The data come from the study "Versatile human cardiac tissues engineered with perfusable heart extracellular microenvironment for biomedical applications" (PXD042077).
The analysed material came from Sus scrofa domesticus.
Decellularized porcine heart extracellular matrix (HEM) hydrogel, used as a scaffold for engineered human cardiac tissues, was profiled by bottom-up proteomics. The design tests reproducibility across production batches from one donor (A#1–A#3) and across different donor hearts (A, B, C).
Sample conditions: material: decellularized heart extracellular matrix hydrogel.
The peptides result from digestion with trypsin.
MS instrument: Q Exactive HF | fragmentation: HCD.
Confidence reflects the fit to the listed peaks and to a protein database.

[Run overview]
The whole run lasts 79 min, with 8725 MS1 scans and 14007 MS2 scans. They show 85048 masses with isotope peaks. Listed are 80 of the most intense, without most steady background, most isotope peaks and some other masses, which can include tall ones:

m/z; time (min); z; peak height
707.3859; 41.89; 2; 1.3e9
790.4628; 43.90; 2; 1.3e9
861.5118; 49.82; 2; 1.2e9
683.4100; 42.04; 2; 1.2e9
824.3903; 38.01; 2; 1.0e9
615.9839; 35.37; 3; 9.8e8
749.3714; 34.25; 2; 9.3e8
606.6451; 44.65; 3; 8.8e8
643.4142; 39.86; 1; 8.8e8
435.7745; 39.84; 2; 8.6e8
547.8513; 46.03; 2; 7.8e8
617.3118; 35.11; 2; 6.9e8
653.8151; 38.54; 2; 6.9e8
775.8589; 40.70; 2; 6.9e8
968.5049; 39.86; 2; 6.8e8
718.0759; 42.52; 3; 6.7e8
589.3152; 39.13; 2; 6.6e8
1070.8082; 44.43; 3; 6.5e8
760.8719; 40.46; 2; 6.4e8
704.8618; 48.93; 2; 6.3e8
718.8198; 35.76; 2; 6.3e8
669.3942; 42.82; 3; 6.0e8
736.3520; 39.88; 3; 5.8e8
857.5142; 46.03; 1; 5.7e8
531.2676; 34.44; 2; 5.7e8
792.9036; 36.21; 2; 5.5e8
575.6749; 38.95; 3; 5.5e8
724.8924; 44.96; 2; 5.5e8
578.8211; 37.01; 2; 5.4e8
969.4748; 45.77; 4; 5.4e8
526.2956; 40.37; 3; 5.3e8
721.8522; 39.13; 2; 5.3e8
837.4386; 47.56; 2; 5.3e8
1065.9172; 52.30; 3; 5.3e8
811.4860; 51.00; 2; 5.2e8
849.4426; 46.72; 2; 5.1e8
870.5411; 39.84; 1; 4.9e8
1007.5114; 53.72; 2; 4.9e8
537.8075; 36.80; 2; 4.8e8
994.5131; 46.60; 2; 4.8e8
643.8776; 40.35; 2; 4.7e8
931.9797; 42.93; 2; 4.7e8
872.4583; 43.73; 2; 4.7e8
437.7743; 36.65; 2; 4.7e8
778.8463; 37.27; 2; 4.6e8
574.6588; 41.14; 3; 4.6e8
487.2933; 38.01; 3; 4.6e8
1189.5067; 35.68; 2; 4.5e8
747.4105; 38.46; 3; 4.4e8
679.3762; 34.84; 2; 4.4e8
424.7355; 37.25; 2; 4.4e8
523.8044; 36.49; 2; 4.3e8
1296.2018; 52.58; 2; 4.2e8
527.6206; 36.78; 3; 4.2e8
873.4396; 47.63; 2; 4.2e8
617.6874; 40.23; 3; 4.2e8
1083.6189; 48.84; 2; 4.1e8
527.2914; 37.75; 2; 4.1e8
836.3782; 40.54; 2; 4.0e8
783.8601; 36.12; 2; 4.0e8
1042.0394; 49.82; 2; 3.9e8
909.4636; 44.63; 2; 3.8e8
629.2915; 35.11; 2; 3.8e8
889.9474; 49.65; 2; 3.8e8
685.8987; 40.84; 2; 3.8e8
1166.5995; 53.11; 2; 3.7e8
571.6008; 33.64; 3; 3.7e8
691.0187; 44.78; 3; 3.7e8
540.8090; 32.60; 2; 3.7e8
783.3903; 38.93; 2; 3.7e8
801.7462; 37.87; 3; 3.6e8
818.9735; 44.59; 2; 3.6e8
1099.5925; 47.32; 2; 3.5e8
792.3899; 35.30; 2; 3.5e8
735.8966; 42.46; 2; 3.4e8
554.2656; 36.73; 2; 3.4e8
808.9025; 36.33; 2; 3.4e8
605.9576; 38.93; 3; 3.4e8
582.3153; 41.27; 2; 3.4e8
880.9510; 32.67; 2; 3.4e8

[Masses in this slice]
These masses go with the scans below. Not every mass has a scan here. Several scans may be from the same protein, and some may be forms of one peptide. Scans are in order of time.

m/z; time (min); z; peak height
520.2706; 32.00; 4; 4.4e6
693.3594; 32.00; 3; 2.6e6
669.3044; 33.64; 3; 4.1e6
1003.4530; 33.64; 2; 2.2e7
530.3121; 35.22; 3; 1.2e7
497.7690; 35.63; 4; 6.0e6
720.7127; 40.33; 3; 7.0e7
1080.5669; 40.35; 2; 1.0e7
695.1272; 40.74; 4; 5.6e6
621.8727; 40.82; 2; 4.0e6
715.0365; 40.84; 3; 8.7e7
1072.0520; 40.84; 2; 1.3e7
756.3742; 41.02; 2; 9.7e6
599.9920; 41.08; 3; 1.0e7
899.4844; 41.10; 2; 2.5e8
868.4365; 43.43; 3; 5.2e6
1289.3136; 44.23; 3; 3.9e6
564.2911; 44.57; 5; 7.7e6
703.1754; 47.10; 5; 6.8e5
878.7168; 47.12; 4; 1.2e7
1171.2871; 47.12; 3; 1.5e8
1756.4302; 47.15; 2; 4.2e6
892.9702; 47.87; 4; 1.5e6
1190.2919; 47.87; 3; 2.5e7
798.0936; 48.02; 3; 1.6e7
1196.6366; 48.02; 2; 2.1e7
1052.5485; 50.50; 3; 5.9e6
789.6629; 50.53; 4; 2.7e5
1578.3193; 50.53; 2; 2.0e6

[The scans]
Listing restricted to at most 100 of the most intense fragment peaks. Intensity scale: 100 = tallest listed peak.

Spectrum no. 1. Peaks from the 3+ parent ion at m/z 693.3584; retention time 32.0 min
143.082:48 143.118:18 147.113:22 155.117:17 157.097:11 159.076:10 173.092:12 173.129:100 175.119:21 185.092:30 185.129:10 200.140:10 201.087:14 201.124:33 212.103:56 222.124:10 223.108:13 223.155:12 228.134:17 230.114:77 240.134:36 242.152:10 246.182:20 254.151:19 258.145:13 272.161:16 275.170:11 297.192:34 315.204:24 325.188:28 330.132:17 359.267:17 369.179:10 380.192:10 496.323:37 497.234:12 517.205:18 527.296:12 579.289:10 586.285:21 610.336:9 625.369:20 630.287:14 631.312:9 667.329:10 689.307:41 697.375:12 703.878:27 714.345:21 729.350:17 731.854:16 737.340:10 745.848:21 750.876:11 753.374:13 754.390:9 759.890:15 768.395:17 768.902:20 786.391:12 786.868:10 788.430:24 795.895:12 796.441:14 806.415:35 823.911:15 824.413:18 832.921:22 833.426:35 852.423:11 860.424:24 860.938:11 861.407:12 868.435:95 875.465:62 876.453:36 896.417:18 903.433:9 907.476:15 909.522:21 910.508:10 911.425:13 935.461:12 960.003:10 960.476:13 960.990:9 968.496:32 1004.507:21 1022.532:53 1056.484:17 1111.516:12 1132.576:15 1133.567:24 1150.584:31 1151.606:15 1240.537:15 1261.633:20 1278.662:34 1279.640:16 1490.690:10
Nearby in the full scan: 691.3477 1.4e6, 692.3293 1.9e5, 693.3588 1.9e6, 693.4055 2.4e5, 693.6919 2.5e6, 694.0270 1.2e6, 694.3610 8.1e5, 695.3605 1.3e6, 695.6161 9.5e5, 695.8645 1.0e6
Peptide call: AASIAEEKQQFSYEHIVK - very high
Protein: Titin (A0A8D0P1X1)
Peak labels:
b2: 143.082
y1: 147.113
internal AS: 159.076
internal AE-28: 173.092
internal SI-28: 173.129
internal IA: 185.129
internal AE: 201.087
internal SI: 201.124
b3-18: 212.103
b3: 230.114
internal EK-18: 240.134
y2: 246.182
internal ASI-18: 254.151
internal EK: 258.145
internal ASI: 272.161
b4-18: 325.188
internal AEE: 330.132
y3: 359.267
internal EHI: 380.192
y4: 496.323
internal SYEH: 517.205
y5: 625.369
y10-17^2: 631.312
y11^2: 703.878
y12-17^2: 759.890
y12^2: 768.395
y12^2 isotope: 768.902
y6: 788.430
y13-18^2: 823.911
y13-17^2: 824.413
y13^2: 832.921
y13^2 isotope: 833.426
y14^2: 868.435
y7: 875.465
y16^2: 968.496
y8: 1022.532
y9-18: 1132.576
y9-17: 1133.567
y9: 1150.584
y10-17: 1261.633
y10: 1278.662

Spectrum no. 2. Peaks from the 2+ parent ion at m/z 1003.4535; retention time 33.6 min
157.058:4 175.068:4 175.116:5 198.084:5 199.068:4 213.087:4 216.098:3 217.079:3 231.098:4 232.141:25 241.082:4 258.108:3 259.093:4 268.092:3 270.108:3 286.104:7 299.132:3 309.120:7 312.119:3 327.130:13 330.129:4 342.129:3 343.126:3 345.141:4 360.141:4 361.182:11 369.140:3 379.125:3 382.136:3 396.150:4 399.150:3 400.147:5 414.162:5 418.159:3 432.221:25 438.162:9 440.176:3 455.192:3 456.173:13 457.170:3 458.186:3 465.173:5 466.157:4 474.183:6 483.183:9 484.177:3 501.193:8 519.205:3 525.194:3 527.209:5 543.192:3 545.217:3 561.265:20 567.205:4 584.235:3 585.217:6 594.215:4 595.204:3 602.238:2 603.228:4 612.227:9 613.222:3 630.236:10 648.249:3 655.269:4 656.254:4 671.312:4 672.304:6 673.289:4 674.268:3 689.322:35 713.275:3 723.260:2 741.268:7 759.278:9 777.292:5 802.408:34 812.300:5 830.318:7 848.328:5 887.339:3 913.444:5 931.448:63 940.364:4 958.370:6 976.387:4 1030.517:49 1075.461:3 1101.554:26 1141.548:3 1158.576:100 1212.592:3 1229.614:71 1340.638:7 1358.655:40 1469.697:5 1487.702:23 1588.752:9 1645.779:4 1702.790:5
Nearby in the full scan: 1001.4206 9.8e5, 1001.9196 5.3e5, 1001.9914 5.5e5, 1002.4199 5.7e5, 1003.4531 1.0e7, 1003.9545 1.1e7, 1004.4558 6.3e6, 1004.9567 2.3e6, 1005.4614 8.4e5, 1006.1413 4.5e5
Peptide call: SSEGGTEEAGAVEIQEAEGR - very high
Protein: Titin (A0A8D0P1X1)
Peak labels:
internal TE-18: 213.087
internal GGT: 216.098
internal TE: 231.098
y2: 232.141
internal EE-18: 241.082
internal QE: 258.108
internal EE: 259.093
b3-18: 286.104
internal EEA-18: 312.119
internal EEA: 330.129
internal TEE-18: 342.129
b4-18: 343.126
internal EGGT: 345.141
internal TEE: 360.141
y3: 361.182
b5-18: 400.147
b5: 418.159
y4: 432.221
internal QEAE: 458.186
b6-18: 501.193
b6: 519.205
y5: 561.265
b7-18: 630.236
b7: 648.249
y6-18: 671.312
y6: 689.322
b8-18: 759.278
b8: 777.292
y7: 802.408
b9-18: 830.318
b9: 848.328
b10-18: 887.339
y8-18: 913.444
y8: 931.448
b11-18: 958.370
b11: 976.387
y9: 1030.517
b12: 1075.461
y10: 1101.554
y11-17: 1141.548
y11: 1158.576
y12-17: 1212.592
y12: 1229.614
y13-18: 1340.638
y13: 1358.655
y14-18: 1469.697
y14: 1487.702
y15: 1588.752
y16: 1645.779
y17: 1702.790

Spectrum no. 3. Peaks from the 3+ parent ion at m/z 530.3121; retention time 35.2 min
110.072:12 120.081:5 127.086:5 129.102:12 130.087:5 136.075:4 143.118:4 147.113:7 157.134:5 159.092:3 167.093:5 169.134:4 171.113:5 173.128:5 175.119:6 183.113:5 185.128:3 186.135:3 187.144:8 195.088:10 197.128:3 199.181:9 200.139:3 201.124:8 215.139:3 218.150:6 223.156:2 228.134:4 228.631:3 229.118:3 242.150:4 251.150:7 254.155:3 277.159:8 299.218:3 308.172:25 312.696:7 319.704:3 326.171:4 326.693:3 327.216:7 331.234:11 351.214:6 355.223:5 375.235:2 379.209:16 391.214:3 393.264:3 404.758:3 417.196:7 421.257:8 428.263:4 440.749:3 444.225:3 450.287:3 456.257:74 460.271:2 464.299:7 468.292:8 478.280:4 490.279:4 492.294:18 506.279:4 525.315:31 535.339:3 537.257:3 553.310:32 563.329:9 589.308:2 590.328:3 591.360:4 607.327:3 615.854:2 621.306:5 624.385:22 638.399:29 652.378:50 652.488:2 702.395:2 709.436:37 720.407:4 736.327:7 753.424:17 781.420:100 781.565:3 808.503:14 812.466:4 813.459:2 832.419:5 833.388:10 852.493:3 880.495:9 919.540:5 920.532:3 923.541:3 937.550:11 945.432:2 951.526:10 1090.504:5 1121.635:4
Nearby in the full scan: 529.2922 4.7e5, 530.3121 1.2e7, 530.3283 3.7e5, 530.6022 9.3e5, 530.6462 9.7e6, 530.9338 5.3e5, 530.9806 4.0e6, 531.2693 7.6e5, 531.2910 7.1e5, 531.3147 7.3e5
Peptide call: [Carbamidomethyl]-RIEPVEVALGHLAK - moderate
Protein: Titin (A0A8D0P1X1), if the peptide is right
Peak labels:
imm H: 110.072
y1-18: 129.102
y1-17: 130.087
internal VA-28: 143.118
y1: 147.113
internal AL-28: 157.134
internal GH-28: 167.093
internal PV-28: 169.134
internal VA: 171.113
internal AL: 185.128
a1: 186.135
internal GH: 195.088
internal PV: 197.128
y2-18: 200.139
y2-17: 201.124
y2: 218.150
internal HL-28: 223.156
b3^2: 228.631
internal VE: 229.118
internal ALG: 242.150
internal HL: 251.150
b4^2: 277.159
a2: 299.218
internal LGH: 308.172
y6^2: 319.704
internal EPV: 326.171
b5^2: 326.693
b2: 327.216
y3: 331.234
y7^2: 355.223
internal ALGH: 379.209
b6^2: 391.214
y8^2: 404.758
internal LGHL: 421.257
a3: 428.263
b7^2: 440.749
b3: 456.257
y9-18^2: 460.271
y4: 468.292
y5: 525.315
b4: 553.310
a5: 624.385
y6: 638.399
b5: 652.378
y7: 709.436
a6: 753.424
b6: 781.420
y8: 808.503
a7: 852.493
b7: 880.495
y9-18: 919.540
y9: 937.550
b8: 951.526
b10: 1121.635

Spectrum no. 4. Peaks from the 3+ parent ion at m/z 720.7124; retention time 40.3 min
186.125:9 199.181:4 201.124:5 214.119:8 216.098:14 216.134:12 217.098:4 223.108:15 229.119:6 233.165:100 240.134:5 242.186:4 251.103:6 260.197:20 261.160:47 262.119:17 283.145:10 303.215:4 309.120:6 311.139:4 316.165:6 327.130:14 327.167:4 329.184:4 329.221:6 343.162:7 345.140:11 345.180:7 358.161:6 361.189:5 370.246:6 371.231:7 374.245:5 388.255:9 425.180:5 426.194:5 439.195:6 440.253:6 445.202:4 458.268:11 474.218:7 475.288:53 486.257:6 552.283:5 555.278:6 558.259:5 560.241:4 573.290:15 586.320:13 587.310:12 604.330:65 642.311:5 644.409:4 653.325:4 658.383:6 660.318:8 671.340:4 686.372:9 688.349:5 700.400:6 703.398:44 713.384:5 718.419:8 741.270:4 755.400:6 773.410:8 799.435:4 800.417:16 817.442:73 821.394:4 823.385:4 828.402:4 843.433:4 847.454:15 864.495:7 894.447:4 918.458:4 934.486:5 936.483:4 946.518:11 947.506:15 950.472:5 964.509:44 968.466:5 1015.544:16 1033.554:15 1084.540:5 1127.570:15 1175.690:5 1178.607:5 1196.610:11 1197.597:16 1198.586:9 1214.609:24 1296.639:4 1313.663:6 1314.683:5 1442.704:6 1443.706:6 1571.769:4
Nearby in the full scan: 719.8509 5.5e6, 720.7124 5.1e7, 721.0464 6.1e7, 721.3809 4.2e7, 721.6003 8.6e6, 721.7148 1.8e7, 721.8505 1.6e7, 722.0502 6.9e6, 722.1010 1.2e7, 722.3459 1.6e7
Peptide call: FLISKEEVSYFNVESQLK - very high
Protein: Titin (A0A8D0P1X1)
Peak labels:
internal NV-28: 186.125
internal IS: 201.124
internal NV: 214.119
internal SQ: 216.098
internal SK: 216.134
internal SY-28: 223.108
internal EV: 229.119
a2: 233.165
y2-18: 242.186
internal SY: 251.103
y2: 260.197
b2: 261.160
internal FN: 262.119
internal YF-28: 283.145
internal YF: 311.139
internal ESQ-18: 327.130
internal SKE-18: 327.167
internal SQL: 329.184
internal ISK: 329.221
internal NVE: 343.162
internal ESQ: 345.140
internal SKE: 345.180
internal EEV: 358.161
internal FNV: 361.189
y3-18: 370.246
y3-17: 371.231
b3: 374.245
y3: 388.255
internal YFN: 425.180
y4-17: 458.268
internal SKEE: 474.218
y4: 475.288
internal KEEV: 486.257
y9-18^2: 555.278
y5-18: 586.320
y5-17: 587.310
y5: 604.330
y6-17: 686.372
b6-18: 700.400
y6: 703.398
b6: 718.419
y7-18: 799.435
y7-17: 800.417
y7: 817.442
b14^2: 843.433
b7: 847.454
b8: 946.518
y8: 964.509
b9-18: 1015.544
b9: 1033.554
y9: 1127.570
b10-18: 1178.607
b10: 1196.610
y10-17: 1197.597
y10: 1214.609
y11-17: 1296.639
y11: 1313.663
y12: 1442.704
y12 isotope: 1443.706
y13: 1571.769
Probable second peptide in the scan: DSVHLTWEPPDDDGGSPLTGYVIEKR/4 at m/z 721.60, with y2 303.215, b4 439.195, y5 644.409, b6 653.325, y7 864.495

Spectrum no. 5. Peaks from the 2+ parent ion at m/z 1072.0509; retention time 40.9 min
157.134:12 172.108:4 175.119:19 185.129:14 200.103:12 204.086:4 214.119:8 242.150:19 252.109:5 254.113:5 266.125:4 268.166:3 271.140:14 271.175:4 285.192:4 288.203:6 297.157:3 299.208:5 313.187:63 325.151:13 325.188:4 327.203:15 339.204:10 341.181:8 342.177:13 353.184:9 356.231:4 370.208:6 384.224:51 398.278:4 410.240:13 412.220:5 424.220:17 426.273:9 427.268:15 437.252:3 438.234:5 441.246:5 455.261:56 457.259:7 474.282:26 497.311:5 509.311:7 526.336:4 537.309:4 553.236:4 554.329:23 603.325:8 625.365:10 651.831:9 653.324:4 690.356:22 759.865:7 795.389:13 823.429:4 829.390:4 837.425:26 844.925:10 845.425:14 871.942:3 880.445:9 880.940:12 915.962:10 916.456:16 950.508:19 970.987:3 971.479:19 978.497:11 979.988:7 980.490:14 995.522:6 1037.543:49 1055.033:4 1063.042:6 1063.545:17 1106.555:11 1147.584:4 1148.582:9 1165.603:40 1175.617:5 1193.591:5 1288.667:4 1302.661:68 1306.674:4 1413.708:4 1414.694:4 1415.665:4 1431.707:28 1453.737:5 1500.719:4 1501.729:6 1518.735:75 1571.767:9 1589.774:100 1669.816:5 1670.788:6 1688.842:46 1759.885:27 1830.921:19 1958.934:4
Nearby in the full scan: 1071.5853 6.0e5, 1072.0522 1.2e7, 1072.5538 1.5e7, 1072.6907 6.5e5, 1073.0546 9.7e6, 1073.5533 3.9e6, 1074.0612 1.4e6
Peptide call: ALQAAVASEHQSLFSEWLR - very high
Protein: Titin (A0A8D0P1X1)
Peak labels:
a2: 157.134
internal QA-28: 172.108
y1: 175.119
b2: 185.129
internal QA: 200.103
internal LQ: 242.150
internal HQ: 266.125
internal QAA: 271.140
y2-17: 271.175
a3: 285.192
y2: 288.203
b3: 313.187
a4: 356.231
internal QAAV: 370.208
b4: 384.224
a5: 427.268
b5-18: 437.252
b5-17: 438.234
b5: 455.261
y3-17: 457.259
y3: 474.282
a6: 526.336
b6-17: 537.309
b6: 554.329
y4: 603.325
b7: 625.365
y10^2: 651.831
y5: 690.356
y12^2: 759.865
y13^2: 795.389
b9-18: 823.429
y6: 837.425
y14^2: 844.925
y14^2 isotope: 845.425
y15^2: 880.445
y15^2 isotope: 880.940
y16^2: 915.962
y16^2 isotope: 916.456
y7: 950.508
y17-18^2: 970.987
y17-17^2: 971.479
b10: 978.497
y17^2: 979.988
y17^2 isotope: 980.490
y8: 1037.543
parent-18^2: 1063.042
parent-17^2: 1063.545
b11: 1106.555
y9-18: 1147.584
y9-17: 1148.582
y9: 1165.603
b12: 1193.591
b13-18: 1288.667
y10: 1302.661
b13: 1306.674
y11: 1431.707
b14: 1453.737
y12-18: 1500.719
y12-18 isotope: 1501.729
y12: 1518.735
y13-18: 1571.767
y13: 1589.774
b16: 1669.816
y14: 1688.842
y15: 1759.885
y16: 1830.921

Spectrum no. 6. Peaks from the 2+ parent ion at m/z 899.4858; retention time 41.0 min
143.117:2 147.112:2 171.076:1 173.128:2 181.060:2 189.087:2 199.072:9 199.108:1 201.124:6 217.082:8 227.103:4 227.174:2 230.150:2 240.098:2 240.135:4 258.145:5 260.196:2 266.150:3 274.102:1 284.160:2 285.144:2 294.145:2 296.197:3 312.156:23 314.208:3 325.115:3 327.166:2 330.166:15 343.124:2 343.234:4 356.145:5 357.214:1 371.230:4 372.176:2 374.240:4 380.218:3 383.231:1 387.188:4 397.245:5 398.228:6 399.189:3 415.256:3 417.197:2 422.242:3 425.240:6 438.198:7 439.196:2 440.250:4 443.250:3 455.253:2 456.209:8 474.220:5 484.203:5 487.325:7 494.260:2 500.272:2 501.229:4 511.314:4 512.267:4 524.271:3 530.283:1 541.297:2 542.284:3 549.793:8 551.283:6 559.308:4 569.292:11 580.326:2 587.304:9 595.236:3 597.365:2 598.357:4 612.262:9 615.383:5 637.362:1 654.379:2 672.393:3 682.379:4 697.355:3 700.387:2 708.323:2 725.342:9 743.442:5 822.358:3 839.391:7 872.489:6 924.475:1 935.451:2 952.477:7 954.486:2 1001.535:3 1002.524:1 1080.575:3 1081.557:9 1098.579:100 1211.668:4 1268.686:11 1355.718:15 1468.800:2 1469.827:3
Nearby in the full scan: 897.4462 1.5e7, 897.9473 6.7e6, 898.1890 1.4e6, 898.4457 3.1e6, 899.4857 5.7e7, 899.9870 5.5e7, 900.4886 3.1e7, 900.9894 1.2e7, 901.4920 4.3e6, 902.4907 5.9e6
Peptide call: ESLLSGIPEEQQLNLK - very high
Protein: Titin (A0A8D0P1X1)
Peak labels:
y1: 147.112
internal SL-28: 173.128
a2: 189.087
b2-18: 199.072
internal PE-28: 199.108
internal SL: 201.124
b2: 217.082
internal PE: 227.103
internal LL: 227.174
internal LSG-18: 240.135
internal LSG: 258.145
y2: 260.196
internal SLL-18: 296.197
b3-18: 312.156
internal SLL: 314.208
b3: 330.166
internal PEE: 356.145
y3-17: 357.214
internal LLSG: 371.230
y3: 374.240
a4: 415.256
b4-18: 425.240
b4: 443.250
internal PEEQ: 484.203
y4: 487.325
b5-18: 512.267
b5: 530.283
y9^2: 549.793
a6: 559.308
b6-18: 569.292
b6: 587.304
y5-17: 598.357
internal PEEQQ: 612.262
y5: 615.383
a7: 672.393
b7-18: 682.379
b7: 700.387
internal PEEQQL: 725.342
y6: 743.442
y7: 872.489
y8: 1001.535
y9-18: 1080.575
y9-17: 1081.557
y9: 1098.579
y10: 1211.668
y11: 1268.686
y12: 1355.718
y13: 1468.800

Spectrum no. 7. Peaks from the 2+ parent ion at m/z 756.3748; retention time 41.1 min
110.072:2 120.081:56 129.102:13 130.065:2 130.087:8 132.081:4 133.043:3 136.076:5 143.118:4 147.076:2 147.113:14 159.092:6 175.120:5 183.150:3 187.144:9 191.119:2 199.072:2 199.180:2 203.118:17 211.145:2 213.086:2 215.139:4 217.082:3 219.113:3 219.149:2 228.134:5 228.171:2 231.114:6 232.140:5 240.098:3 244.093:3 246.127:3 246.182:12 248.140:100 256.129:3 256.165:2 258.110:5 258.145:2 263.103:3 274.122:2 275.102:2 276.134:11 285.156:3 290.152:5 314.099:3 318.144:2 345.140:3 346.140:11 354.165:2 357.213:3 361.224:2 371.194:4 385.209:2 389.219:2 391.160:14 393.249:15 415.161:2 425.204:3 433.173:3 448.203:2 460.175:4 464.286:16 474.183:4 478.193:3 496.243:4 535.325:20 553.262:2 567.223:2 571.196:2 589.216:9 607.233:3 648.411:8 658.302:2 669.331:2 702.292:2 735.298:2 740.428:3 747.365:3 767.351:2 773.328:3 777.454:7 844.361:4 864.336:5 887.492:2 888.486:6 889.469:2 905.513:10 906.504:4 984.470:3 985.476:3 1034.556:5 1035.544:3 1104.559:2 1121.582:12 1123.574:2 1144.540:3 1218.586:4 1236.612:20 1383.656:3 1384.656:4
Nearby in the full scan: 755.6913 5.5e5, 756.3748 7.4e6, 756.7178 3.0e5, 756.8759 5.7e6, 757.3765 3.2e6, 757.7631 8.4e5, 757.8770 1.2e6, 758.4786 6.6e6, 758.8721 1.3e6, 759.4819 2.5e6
Peptide call: [Carbamidomethyl]-AFDSEQEIAAFVK - moderate
Protein: Titin (A0A8D0P1X1), if the peptide is right
Peak labels:
imm F: 120.081
y1-18: 129.102
y1-17: 130.087
y1: 147.113
internal AF-28: 191.119
internal SE-18: 199.072
internal SE: 217.082
internal AF: 219.113
y2-18: 228.171
internal EQ-18: 240.098
y2: 246.182
a2: 248.140
internal IAA: 256.165
internal EQ: 258.110
internal FD: 263.103
b2: 276.134
internal AAF: 290.152
internal SEQ: 345.140
internal QEI: 371.194
internal EIAA: 385.209
internal AAFV: 389.219
b3: 391.160
y3: 393.249
y4: 464.286
internal SEQE: 474.183
b4: 478.193
y5: 535.325
b5: 607.233
y6: 648.411
b6: 735.298
parent-18^2: 747.365
y7: 777.454
b7: 864.336
y8-18: 887.492
y8-17: 888.486
y8: 905.513
y9: 1034.556
y10-17: 1104.559
y10: 1121.582
y11-18: 1218.586
y11: 1236.612

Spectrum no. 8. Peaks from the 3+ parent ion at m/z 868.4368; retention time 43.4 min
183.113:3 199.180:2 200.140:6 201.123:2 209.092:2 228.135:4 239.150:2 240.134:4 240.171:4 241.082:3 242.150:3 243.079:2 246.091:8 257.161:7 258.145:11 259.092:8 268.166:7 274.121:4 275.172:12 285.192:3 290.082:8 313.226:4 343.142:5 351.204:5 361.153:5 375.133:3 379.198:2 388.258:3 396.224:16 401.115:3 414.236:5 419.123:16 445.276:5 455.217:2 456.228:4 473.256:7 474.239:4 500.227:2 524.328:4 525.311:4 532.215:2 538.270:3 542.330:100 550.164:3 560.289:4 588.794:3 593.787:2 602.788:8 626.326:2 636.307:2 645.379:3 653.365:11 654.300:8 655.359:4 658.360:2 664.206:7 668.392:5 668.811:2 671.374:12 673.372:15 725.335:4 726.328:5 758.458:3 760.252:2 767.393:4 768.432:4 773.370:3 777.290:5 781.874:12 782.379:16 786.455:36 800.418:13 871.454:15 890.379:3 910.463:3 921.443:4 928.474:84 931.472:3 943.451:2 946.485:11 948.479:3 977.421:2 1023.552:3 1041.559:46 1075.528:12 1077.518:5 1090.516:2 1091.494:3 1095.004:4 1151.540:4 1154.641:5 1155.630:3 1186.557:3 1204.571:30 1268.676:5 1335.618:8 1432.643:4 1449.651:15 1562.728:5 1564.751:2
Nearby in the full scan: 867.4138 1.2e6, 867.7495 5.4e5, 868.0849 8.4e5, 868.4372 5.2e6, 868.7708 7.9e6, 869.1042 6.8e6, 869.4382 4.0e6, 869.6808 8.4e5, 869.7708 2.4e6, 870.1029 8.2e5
Peptide call: KALC[Carbamidomethyl]SLIC[Carbamidomethyl]EEMNILGAEEPGIQK - very high
Protein: Titin (A0A8D0P1X1)
Peak labels:
b2-17: 183.113
b2: 200.140
internal SL: 201.123
internal NI: 228.135
internal EE-18: 241.082
internal IQ: 242.150
internal MN: 246.091
y2-18: 257.161
y2-17: 258.145
internal EE: 259.092
internal PGI: 268.166
internal LC[Carbamidomethyl]: 274.121
y2: 275.172
internal C[Carbamidomethyl]E: 290.082
b3: 313.226
internal LC[Carbamidomethyl]S-18: 343.142
internal LC[Carbamidomethyl]S: 361.153
internal EMN: 375.133
y3: 388.258
internal PGIQ: 396.224
internal C[Carbamidomethyl]EE-18: 401.115
internal C[Carbamidomethyl]EE: 419.123
y4: 445.276
b4-17: 456.228
b4: 473.256
internal LC[Carbamidomethyl]SL: 474.239
y5-17: 525.311
b9^2: 538.270
y5: 542.330
internal C[Carbamidomethyl]EEM: 550.164
b5: 560.289
b10-18^2: 593.787
b10^2: 602.788
y12-17^2: 626.326
a6: 645.379
y6-18: 653.365
b6-18: 655.359
y6: 671.374
b6: 673.372
b12^2: 725.335
a7: 758.458
b13-17^2: 773.370
b13^2: 781.874
b13^2 isotope: 782.379
b7: 786.455
y7: 800.418
y8: 871.454
y9-18: 910.463
y9: 928.474
b8: 946.485
y10-18: 1023.552
y10: 1041.559
b9: 1075.528
y11: 1154.641
b10-18: 1186.557
b10: 1204.571
y12: 1268.676
b11: 1335.618
b12-17: 1432.643
b12: 1449.651
b13: 1562.728

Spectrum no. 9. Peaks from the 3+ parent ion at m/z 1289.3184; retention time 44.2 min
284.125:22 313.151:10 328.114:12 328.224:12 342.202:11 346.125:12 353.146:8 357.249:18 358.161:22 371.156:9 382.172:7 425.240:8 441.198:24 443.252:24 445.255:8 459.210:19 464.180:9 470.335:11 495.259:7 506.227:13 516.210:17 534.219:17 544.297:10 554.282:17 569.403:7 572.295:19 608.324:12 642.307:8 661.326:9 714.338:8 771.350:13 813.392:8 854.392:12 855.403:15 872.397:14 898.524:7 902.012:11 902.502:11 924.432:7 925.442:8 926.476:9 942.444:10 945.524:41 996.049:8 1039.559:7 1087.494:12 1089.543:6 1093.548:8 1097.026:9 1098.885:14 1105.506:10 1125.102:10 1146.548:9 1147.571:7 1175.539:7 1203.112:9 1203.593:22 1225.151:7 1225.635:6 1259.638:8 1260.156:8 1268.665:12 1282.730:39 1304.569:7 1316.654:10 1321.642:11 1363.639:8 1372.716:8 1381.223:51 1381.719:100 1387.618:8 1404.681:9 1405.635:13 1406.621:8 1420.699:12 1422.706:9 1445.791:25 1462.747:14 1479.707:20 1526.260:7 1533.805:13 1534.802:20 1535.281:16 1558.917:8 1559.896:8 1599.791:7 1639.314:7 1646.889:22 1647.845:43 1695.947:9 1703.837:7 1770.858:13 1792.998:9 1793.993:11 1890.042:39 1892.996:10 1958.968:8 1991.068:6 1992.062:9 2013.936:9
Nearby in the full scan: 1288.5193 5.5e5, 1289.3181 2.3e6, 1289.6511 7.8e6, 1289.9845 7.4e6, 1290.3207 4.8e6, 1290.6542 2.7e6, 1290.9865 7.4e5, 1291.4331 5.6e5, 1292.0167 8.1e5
Peptide call: TLLDEPEGSYPQSSIEETPPHLYPTSVAEEVLLPK - very high
Protein: Titin (A0A8D0P1X1)
Peak labels:
internal PEG: 284.125
internal PQS: 313.151
b3: 328.224
internal LLD: 342.202
y3: 357.249
internal LDE: 358.161
internal PEGS: 371.156
b4-18: 425.240
b4: 443.252
internal PPHL: 445.255
internal SIEE: 459.210
y4: 470.335
internal PEGSY: 534.219
a5: 544.297
b5-18: 554.282
y5: 569.403
b5: 572.295
internal PPHLY: 608.324
internal PQSSIE: 642.307
y8: 898.524
b9-18: 924.432
b9-18 isotope: 925.442
b9: 942.444
y17^2: 945.524
y18^2: 996.049
b10-18: 1087.494
b10: 1105.506
y20^2: 1125.102
y22^2: 1225.151
y23-17^2: 1260.156
y23^2: 1268.665
y12: 1282.730
y25-17^2: 1372.716
y25^2: 1381.223
y25^2 isotope: 1381.719
y13: 1445.791
y26^2: 1462.747
y28-17^2: 1526.260
y30-17^2: 1639.314
y15: 1695.947
y31-17^2: 1703.837
y16: 1792.998
y16 isotope: 1793.993
y17: 1890.042

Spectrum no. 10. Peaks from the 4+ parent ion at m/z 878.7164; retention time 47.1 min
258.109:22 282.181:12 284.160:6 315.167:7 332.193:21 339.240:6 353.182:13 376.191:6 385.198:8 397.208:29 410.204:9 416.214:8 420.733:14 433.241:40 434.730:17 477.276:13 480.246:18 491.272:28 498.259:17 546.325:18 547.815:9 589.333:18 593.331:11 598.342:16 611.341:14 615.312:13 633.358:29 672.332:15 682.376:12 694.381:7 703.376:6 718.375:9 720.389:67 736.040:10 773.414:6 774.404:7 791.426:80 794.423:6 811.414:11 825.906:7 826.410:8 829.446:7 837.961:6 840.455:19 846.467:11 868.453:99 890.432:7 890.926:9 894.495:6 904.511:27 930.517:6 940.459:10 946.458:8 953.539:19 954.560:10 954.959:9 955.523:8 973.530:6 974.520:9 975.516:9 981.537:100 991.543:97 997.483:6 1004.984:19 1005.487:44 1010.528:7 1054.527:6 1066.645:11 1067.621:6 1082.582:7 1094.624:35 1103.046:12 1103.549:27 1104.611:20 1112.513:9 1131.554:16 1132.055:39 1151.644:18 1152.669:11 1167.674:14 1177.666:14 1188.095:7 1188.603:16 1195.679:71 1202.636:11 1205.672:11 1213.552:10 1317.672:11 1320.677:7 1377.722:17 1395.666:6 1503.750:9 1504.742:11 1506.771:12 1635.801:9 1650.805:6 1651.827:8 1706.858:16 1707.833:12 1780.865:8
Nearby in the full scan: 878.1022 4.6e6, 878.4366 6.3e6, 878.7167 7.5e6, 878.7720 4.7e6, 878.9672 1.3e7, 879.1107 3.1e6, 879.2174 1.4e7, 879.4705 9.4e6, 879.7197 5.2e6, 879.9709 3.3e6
Peptide call: SLREEGPVILTPLADTIAEEGDTISLASSITNAK - very high
Protein: Titin (A0A8D0P1X1)
Peak labels:
internal PLA: 282.181
y3-17: 315.167
y3: 332.193
b7-18^2: 376.191
b7^2: 385.198
internal PLAD: 397.208
y4-17: 416.214
y4: 433.241
b8^2: 434.730
b9^2: 491.272
internal PLADT: 498.259
y5: 546.325
b10^2: 547.815
b11-18^2: 589.333
b11^2: 598.342
internal PLADTI: 611.341
b5: 615.312
y6: 633.358
b6: 672.332
y7: 720.389
y8-18: 773.414
y8-17: 774.404
y8: 791.426
b16-18^2: 837.961
a8: 840.455
b8: 868.453
b17-18^2: 894.495
y9: 904.511
b18-17^2: 930.517
a9: 953.539
y10-18: 973.530
y10-17: 974.520
y10-17 isotope: 975.516
b9: 981.537
y10: 991.543
b10: 1094.624
a11: 1167.674
b11-18: 1177.666
b11: 1195.679
y12: 1205.672
y14: 1377.722
y15: 1506.771
y16: 1635.801
y17: 1706.858

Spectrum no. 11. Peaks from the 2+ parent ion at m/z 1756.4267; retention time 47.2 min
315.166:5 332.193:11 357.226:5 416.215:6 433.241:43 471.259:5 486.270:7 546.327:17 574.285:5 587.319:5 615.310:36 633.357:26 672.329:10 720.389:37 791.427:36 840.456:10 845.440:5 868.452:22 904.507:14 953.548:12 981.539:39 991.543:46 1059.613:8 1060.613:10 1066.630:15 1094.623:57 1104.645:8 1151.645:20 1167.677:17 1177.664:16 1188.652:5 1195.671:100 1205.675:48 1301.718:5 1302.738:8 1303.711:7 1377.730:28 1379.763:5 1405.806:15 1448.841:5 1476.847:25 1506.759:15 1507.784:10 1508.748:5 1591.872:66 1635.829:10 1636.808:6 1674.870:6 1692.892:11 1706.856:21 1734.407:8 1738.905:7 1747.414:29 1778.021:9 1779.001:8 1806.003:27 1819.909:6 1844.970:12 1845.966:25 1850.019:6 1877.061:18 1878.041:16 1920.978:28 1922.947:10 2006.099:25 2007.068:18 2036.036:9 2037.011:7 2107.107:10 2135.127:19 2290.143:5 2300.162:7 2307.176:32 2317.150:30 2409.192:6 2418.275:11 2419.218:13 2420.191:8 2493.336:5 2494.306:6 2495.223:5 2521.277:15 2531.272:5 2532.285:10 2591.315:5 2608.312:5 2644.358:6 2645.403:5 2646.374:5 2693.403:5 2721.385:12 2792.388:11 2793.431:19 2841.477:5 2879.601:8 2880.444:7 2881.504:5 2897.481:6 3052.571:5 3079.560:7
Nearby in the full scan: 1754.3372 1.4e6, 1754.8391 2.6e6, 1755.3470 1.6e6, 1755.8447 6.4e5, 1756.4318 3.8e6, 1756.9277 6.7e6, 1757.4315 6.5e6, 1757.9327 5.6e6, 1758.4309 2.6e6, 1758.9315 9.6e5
Same neutral mass as scan 10, at another charge and at about the same time. The peaks in common include scan 10's y8, y9, y10, y12, y14, y15, y16 and y17.
Peptide call: SLREEGPVILTPLADTIAEEGDTISLASSITNAK - very high
Protein: Titin (A0A8D0P1X1)
Peak labels:
y3-17: 315.166
y3: 332.193
b3: 357.226
y4-17: 416.215
y4: 433.241
b4: 486.270
y5: 546.327
a5: 587.319
b5: 615.310
y6: 633.357
b6: 672.329
y7: 720.389
y8: 791.427
a8: 840.456
b8: 868.452
y9: 904.507
a9: 953.548
b9: 981.539
y10: 991.543
a10: 1066.630
b10: 1094.623
y11: 1104.645
a11: 1167.677
b11-18: 1177.664
y12-17: 1188.652
b11: 1195.671
y12: 1205.675
y14: 1377.730
b13: 1405.806
a14: 1448.841
b14: 1476.847
y15: 1506.759
b15: 1591.872
y16: 1635.829
b33-17^2: 1674.870
b16: 1692.892
y17: 1706.856
parent-18^2: 1747.414
b17: 1806.003
y18: 1819.909
b18: 1877.061
y19: 1920.978
b19: 2006.099
y20: 2036.036
b20: 2135.127
b22-17: 2290.143
y23-17: 2300.162
b22: 2307.176
y23: 2317.150
b24: 2521.277
y25: 2531.272
y25 isotope: 2532.285
b25-17: 2591.315
b25: 2608.312
y26: 2644.358
b26: 2721.385
y29: 2897.481
b30: 3079.560

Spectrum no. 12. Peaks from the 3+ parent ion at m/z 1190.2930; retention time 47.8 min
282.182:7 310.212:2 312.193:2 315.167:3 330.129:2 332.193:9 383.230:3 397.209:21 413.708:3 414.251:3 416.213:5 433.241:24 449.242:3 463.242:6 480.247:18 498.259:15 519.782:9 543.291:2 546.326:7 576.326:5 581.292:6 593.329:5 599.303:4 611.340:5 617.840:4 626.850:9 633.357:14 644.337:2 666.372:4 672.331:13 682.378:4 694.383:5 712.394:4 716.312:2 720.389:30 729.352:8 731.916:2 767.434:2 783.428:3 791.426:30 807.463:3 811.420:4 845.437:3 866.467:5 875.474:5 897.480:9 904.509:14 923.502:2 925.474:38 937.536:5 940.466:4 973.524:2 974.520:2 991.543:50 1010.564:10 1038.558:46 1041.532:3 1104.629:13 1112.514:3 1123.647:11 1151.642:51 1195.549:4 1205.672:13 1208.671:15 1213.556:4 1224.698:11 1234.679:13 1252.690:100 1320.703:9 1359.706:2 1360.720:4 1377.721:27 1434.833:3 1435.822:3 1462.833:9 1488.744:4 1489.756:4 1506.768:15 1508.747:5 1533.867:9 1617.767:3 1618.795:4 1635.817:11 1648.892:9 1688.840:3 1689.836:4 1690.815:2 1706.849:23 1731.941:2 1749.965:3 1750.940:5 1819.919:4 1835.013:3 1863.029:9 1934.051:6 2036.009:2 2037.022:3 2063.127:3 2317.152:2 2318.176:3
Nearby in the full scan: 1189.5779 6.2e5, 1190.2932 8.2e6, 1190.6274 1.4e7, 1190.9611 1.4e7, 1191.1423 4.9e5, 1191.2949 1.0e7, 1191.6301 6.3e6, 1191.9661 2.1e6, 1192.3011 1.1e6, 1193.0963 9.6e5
Relative to scan 11, this peptide measures about 57.02 Da heavier. Recurring here: scan 11's y11, y12, y14, y15, y16, y17, y18 and y20. Moved by the same mass: scan 11's b3 to 414.251, b4 to 543.291, b5 to 672.331, b6 to 729.352, b8 to 925.474.
Peptide call: [Carbamidomethyl]-SLREEGPVILTPLADTIAEEGDTISLASSITNAK - low
Protein: Titin (A0A8D0P1X1), if the peptide is right
Peak labels:
internal PLA: 282.182
internal PVI: 310.212
internal LTP: 312.193
y3-17: 315.167
internal AEE: 330.129
y3: 332.193
internal TPLA: 383.230
internal PLAD: 397.209
b7^2: 413.708
b3: 414.251
y4-17: 416.213
y4: 433.241
b8^2: 463.242
internal PLADT: 498.259
b9^2: 519.782
b4: 543.291
y5: 546.326
b10^2: 576.326
internal PLADTI: 611.340
b11-18^2: 617.840
b11^2: 626.850
y6: 633.357
a5: 644.337
b12-18^2: 666.372
b5: 672.331
y7: 720.389
b6: 729.352
b13^2: 731.916
b14^2: 767.434
y8: 791.426
b16-18^2: 866.467
b16^2: 875.474
a8: 897.480
y9: 904.509
b17-17^2: 923.502
b8: 925.474
y10-18: 973.524
y10-17: 974.520
y10: 991.543
a9: 1010.564
b9: 1038.558
y11: 1104.629
a10: 1123.647
b10: 1151.642
y12: 1205.672
a11: 1224.698
b11-18: 1234.679
b11: 1252.690
y13: 1320.703
y14-18: 1359.706
y14: 1377.721
a13: 1434.833
b13: 1462.833
y15-18: 1488.744
y15-17: 1489.756
y15: 1506.768
b14: 1533.867
y16-17: 1618.795
y16: 1635.817
b15: 1648.892
y17-18: 1688.840
y17-17: 1689.836
y17: 1706.849
b16-18: 1731.941
y18: 1819.919
b17: 1863.029
b18: 1934.051
y20: 2036.009
y20 isotope: 2037.022
b19: 2063.127

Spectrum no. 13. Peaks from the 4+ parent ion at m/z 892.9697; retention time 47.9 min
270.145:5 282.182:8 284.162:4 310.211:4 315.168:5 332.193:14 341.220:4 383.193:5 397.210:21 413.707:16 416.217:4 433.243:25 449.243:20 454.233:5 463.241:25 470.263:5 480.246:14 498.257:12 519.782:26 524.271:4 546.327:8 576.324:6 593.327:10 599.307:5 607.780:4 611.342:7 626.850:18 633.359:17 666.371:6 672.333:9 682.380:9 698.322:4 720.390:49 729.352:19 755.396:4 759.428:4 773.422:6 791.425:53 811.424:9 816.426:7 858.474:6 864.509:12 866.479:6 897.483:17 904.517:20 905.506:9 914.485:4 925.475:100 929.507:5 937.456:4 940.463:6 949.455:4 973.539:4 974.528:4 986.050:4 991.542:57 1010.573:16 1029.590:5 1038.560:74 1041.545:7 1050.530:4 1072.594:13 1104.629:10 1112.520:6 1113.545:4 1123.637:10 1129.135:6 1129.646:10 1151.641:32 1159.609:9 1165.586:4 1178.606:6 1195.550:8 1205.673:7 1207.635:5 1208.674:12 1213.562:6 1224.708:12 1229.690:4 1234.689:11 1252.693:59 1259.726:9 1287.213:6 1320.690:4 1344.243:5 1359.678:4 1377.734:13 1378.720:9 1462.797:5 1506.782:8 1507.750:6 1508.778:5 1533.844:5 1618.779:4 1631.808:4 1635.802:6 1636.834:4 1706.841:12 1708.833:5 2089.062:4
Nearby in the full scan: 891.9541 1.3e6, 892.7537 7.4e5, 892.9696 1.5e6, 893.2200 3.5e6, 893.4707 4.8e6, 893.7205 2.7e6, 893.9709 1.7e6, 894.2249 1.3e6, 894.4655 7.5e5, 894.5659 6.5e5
Against scan 11, this peptide measures about 57.01 Da heavier. Shared peaks include that scan's y9, y10, y11, y12, y14, y15, y16 and y17. Moved by the same mass: scan 11's b5 to 672.333, b6 to 729.352, b8 to 925.475, b9 to 1038.560, b10 to 1151.641.
Peptide call: [Carbamidomethyl]-SLREEGPVILTPLADTIAEEGDTISLASSITNAK - moderate
Protein: Titin (A0A8D0P1X1), if the peptide is right
Peak labels:
internal PLA: 282.182
internal PVI: 310.211
y3-17: 315.168
y3: 332.193
internal EGPV: 383.193
internal PLAD: 397.210
b7^2: 413.707
y4-17: 416.217
y4: 433.243
b8-18^2: 454.233
b8^2: 463.241
internal PLADT: 498.257
b9^2: 519.782
y5: 546.327
b10^2: 576.324
internal PLADTI: 611.342
b11^2: 626.850
y6: 633.359
b12-18^2: 666.371
b5: 672.333
y7: 720.390
b6: 729.352
y8-18: 773.422
y8: 791.425
a8: 897.483
y9: 904.517
b8: 925.475
y10-18: 973.539
y10: 991.542
b9: 1038.560
y11: 1104.629
b10: 1151.641
y12: 1205.673
b11-18: 1234.689
b11: 1252.693
y13: 1320.690
y14: 1377.734
y15: 1506.782
y16-17: 1618.779
y16: 1635.802
y17: 1706.841

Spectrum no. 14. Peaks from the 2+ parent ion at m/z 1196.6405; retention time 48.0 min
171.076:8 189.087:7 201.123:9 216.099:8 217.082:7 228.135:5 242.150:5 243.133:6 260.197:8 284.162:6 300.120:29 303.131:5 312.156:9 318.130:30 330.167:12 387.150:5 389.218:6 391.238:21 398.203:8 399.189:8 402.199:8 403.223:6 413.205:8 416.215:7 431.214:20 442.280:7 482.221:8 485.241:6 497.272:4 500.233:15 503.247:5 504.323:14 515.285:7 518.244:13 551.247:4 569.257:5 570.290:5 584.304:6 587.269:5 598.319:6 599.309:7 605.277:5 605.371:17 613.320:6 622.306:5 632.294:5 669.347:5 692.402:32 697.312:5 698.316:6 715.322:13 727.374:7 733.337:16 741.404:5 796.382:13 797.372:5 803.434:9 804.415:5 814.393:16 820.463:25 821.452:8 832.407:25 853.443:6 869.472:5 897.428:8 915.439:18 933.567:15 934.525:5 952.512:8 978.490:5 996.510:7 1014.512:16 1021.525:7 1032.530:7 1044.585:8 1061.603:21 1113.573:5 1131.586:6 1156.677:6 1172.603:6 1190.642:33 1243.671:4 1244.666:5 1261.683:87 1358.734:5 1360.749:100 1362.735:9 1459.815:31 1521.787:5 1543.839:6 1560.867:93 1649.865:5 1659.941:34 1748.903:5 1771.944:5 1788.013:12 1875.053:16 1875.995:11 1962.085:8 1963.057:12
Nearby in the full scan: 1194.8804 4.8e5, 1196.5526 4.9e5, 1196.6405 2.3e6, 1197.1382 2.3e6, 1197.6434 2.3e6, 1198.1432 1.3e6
Peptide call: TSELSSQVTVVAEQLQSTIMLK - very high
Protein: Titin (A0A8D0P1X1)
Peak labels:
b2-18: 171.076
b2: 189.087
internal LS: 201.123
internal SQ: 216.099
internal SE: 217.082
internal QV: 228.135
internal QL: 242.150
internal EL: 243.133
y2: 260.197
b3-18: 300.120
internal SSQ: 303.131
internal SEL-18: 312.156
b3: 318.130
internal SEL: 330.167
y3: 391.238
internal SSQV: 402.199
b4-18: 413.205
internal LSSQ: 416.215
b4: 431.214
b5-18: 500.233
y4: 504.323
b5: 518.244
b6-18: 587.269
b6: 605.277
y5: 605.371
y6: 692.402
b7-18: 715.322
b7: 733.337
y7-17: 803.434
a8: 804.415
b8-18: 814.393
y7: 820.463
b8: 832.407
b9-18: 915.439
b10-18: 1014.512
b10: 1032.530
y9-17: 1044.585
y9: 1061.603
b11-18: 1113.573
b11: 1131.586
y10: 1190.642
y11-18: 1243.671
y11-17: 1244.666
y11: 1261.683
y12: 1360.749
y13: 1459.815
y14-17: 1543.839
y14: 1560.867
y15: 1659.941
y16: 1788.013
y18: 1962.085

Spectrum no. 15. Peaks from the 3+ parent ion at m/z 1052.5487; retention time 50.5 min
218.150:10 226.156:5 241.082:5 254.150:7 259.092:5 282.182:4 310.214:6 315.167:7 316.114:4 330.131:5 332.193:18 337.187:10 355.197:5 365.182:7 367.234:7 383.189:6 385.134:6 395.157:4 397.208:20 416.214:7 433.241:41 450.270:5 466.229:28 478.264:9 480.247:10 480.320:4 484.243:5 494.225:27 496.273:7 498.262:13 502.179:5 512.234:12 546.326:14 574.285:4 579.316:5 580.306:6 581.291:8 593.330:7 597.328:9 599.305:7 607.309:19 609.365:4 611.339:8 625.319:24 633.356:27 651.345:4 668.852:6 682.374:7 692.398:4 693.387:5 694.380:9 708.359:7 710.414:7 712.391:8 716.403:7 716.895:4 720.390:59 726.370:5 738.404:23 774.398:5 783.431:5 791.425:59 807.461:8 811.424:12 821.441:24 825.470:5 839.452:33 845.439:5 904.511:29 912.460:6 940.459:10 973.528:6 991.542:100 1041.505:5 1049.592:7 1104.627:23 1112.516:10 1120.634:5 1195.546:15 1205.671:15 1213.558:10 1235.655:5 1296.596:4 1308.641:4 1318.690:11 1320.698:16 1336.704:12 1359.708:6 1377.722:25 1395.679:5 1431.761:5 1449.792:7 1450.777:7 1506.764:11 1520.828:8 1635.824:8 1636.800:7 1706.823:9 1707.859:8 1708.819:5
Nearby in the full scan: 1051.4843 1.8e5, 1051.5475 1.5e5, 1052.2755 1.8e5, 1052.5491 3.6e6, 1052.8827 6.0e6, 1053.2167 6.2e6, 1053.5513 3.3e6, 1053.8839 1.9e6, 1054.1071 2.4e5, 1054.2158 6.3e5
Relative to scan 10, the neutral mass is about 356.21 Da lighter. Recurring here: scan 10's y7, y8, y9, y10, y12, y14, y15 and y16. Shifted by that mass: scan 10's b5 to 259.092 (b2 here), b6 to 316.114 (b3 here), b8 to 512.234 (b5 here), b9 to 625.319 (b6 here), b10 to 738.404 (b7 here).
Peptide call: EEGPVILTPLADTIAEEGDTISLASSITNAK - very high
Protein: Titin (A0A8D0P1X1)
Peak labels:
y2: 218.150
b2-18: 241.082
internal GPV: 254.150
b2: 259.092
internal PLA: 282.182
internal PVI: 310.214
y3-17: 315.167
b3: 316.114
internal AEE: 330.131
y3: 332.193
internal GPVI: 367.234
b4-18: 395.157
internal PLAD: 397.208
y4-17: 416.214
y4: 433.241
a5: 484.243
b5-18: 494.225
y10^2: 496.273
b5: 512.234
y5: 546.326
a6: 597.328
b6-18: 607.309
internal PLADTI: 611.339
b6: 625.319
y6: 633.356
a7: 710.414
y7: 720.390
b7: 738.404
y8-17: 774.398
y8: 791.425
b8-18: 821.441
b8: 839.452
y9: 904.511
y10-18: 973.528
y10: 991.542
b10: 1049.592
y11: 1104.627
b11: 1120.634
y12: 1205.671
b12: 1235.655
b13-18: 1318.690
y13: 1320.698
b13: 1336.704
y14-18: 1359.708
y14: 1377.722
b14-18: 1431.761
b14: 1449.792
y15: 1506.764
b15: 1520.828
y16: 1635.824

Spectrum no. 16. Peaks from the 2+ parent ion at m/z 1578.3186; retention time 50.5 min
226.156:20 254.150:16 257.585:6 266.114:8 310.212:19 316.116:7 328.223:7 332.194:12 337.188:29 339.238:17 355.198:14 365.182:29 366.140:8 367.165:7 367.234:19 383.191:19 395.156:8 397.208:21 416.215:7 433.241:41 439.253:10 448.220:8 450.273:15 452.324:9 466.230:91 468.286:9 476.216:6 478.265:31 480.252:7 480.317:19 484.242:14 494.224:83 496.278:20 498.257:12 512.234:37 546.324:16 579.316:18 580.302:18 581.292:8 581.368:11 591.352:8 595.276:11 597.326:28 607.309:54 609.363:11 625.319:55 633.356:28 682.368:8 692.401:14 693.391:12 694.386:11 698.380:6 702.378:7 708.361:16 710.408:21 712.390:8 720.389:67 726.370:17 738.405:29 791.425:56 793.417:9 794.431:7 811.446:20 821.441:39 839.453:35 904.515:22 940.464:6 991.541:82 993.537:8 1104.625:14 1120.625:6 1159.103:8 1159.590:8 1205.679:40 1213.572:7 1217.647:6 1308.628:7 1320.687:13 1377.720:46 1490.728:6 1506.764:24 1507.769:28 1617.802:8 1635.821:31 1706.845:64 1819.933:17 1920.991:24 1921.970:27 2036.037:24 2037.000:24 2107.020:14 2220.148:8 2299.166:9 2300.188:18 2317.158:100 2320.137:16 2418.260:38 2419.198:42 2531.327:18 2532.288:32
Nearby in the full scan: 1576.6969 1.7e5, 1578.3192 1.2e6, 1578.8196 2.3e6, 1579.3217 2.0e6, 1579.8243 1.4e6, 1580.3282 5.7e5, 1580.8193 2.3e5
The same neutral mass as scan 15, at another charge and at about the same time. Recurring here: that scan's y9, y10, y11, y12, y13, y14, y15 and y16.
Peptide call: EEGPVILTPLADTIAEEGDTISLASSITNAK - very high
Protein: Titin (A0A8D0P1X1)
Peak labels:
internal GPV: 254.150
internal PVI: 310.212
b3: 316.116
internal ILT: 328.223
y3: 332.194
internal GPVI: 367.234
internal EGPV: 383.191
b4-18: 395.156
internal PLAD: 397.208
y4-17: 416.215
y4: 433.241
a5: 484.242
b5-18: 494.224
internal PLADT: 498.257
b5: 512.234
y5: 546.324
a6: 597.326
b6-18: 607.309
b6: 625.319
y6: 633.356
y7-18: 702.378
a7: 710.408
y7: 720.389
b7: 738.405
y8: 791.425
b8-18: 821.441
b8: 839.453
y9: 904.515
y10: 991.541
y11: 1104.625
b11: 1120.625
y23^2: 1159.103
y12: 1205.679
b12-18: 1217.647
y13: 1320.687
y14: 1377.720
y15: 1506.764
y15 isotope: 1507.769
y16-18: 1617.802
y16: 1635.821
y17: 1706.845
y18: 1819.933
y19: 1920.991
y20: 2036.037
y21: 2107.020
y22: 2220.148
y23-18: 2299.166
y23-17: 2300.188
y23: 2317.158
y24: 2418.260
y25: 2531.327

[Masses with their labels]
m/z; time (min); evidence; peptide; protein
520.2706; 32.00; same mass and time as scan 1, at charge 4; AASIAEEKQQFSYEHIVK; Titin (A0A8D0P1X1)
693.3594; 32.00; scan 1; AASIAEEKQQFSYEHIVK; Titin (A0A8D0P1X1)
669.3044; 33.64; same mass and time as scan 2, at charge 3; SSEGGTEEAGAVEIQEAEGR; Titin (A0A8D0P1X1)
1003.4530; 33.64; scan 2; SSEGGTEEAGAVEIQEAEGR; Titin (A0A8D0P1X1)
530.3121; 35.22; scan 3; [Carbamidomethyl]-RIEPVEVALGHLAK (uncertain); Titin (A0A8D0P1X1), if the peptide is right
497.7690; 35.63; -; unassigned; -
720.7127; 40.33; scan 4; FLISKEEVSYFNVESQLK; Titin (A0A8D0P1X1)
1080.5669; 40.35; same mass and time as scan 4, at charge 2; FLISKEEVSYFNVESQLK; Titin (A0A8D0P1X1)
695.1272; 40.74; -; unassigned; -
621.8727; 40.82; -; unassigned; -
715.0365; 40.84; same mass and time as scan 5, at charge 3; ALQAAVASEHQSLFSEWLR; Titin (A0A8D0P1X1)
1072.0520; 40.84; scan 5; ALQAAVASEHQSLFSEWLR; Titin (A0A8D0P1X1)
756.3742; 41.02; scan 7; [Carbamidomethyl]-AFDSEQEIAAFVK (uncertain); Titin (A0A8D0P1X1), if the peptide is right
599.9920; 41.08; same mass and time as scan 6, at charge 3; ESLLSGIPEEQQLNLK; Titin (A0A8D0P1X1)
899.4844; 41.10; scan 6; ESLLSGIPEEQQLNLK; Titin (A0A8D0P1X1)
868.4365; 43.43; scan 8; KALC[Carbamidomethyl]SLIC[Carbamidomethyl]EEMNILGAEEPGIQK; Titin (A0A8D0P1X1)
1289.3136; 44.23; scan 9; TLLDEPEGSYPQSSIEETPPHLYPTSVAEEVLLPK; Titin (A0A8D0P1X1)
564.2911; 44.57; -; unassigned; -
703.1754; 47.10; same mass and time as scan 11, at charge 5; SLREEGPVILTPLADTIAEEGDTISLASSITNAK; Titin (A0A8D0P1X1)
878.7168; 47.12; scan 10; SLREEGPVILTPLADTIAEEGDTISLASSITNAK; Titin (A0A8D0P1X1)
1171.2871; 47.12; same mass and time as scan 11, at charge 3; SLREEGPVILTPLADTIAEEGDTISLASSITNAK; Titin (A0A8D0P1X1)
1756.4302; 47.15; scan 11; SLREEGPVILTPLADTIAEEGDTISLASSITNAK; Titin (A0A8D0P1X1)
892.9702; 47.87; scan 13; [Carbamidomethyl]-SLREEGPVILTPLADTIAEEGDTISLASSITNAK (uncertain); Titin (A0A8D0P1X1), if the peptide is right
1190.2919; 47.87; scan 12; [Carbamidomethyl]-SLREEGPVILTPLADTIAEEGDTISLASSITNAK (uncertain); Titin (A0A8D0P1X1), if the peptide is right
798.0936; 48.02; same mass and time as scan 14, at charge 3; TSELSSQVTVVAEQLQSTIMLK; Titin (A0A8D0P1X1)
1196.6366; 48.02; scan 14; TSELSSQVTVVAEQLQSTIMLK; Titin (A0A8D0P1X1)
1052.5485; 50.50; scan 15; EEGPVILTPLADTIAEEGDTISLASSITNAK; Titin (A0A8D0P1X1)
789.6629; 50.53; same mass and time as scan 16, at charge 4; EEGPVILTPLADTIAEEGDTISLASSITNAK; Titin (A0A8D0P1X1)
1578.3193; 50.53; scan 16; EEGPVILTPLADTIAEEGDTISLASSITNAK; Titin (A0A8D0P1X1)

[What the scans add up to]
- Scans 1, 2, 4, 5, 6, 8, 9, 10, 11, 14, 15 and 16: 10 peptides of Titin (A0A8D0P1X1). These scans cover residues 3836-3875, 3960-3994, 4130-4145, 4151-4169, 4224-4246, 4275-4292 and 4321-4374 of its 27034 residues. Scans 3, 7, 12 and 13 may belong here too.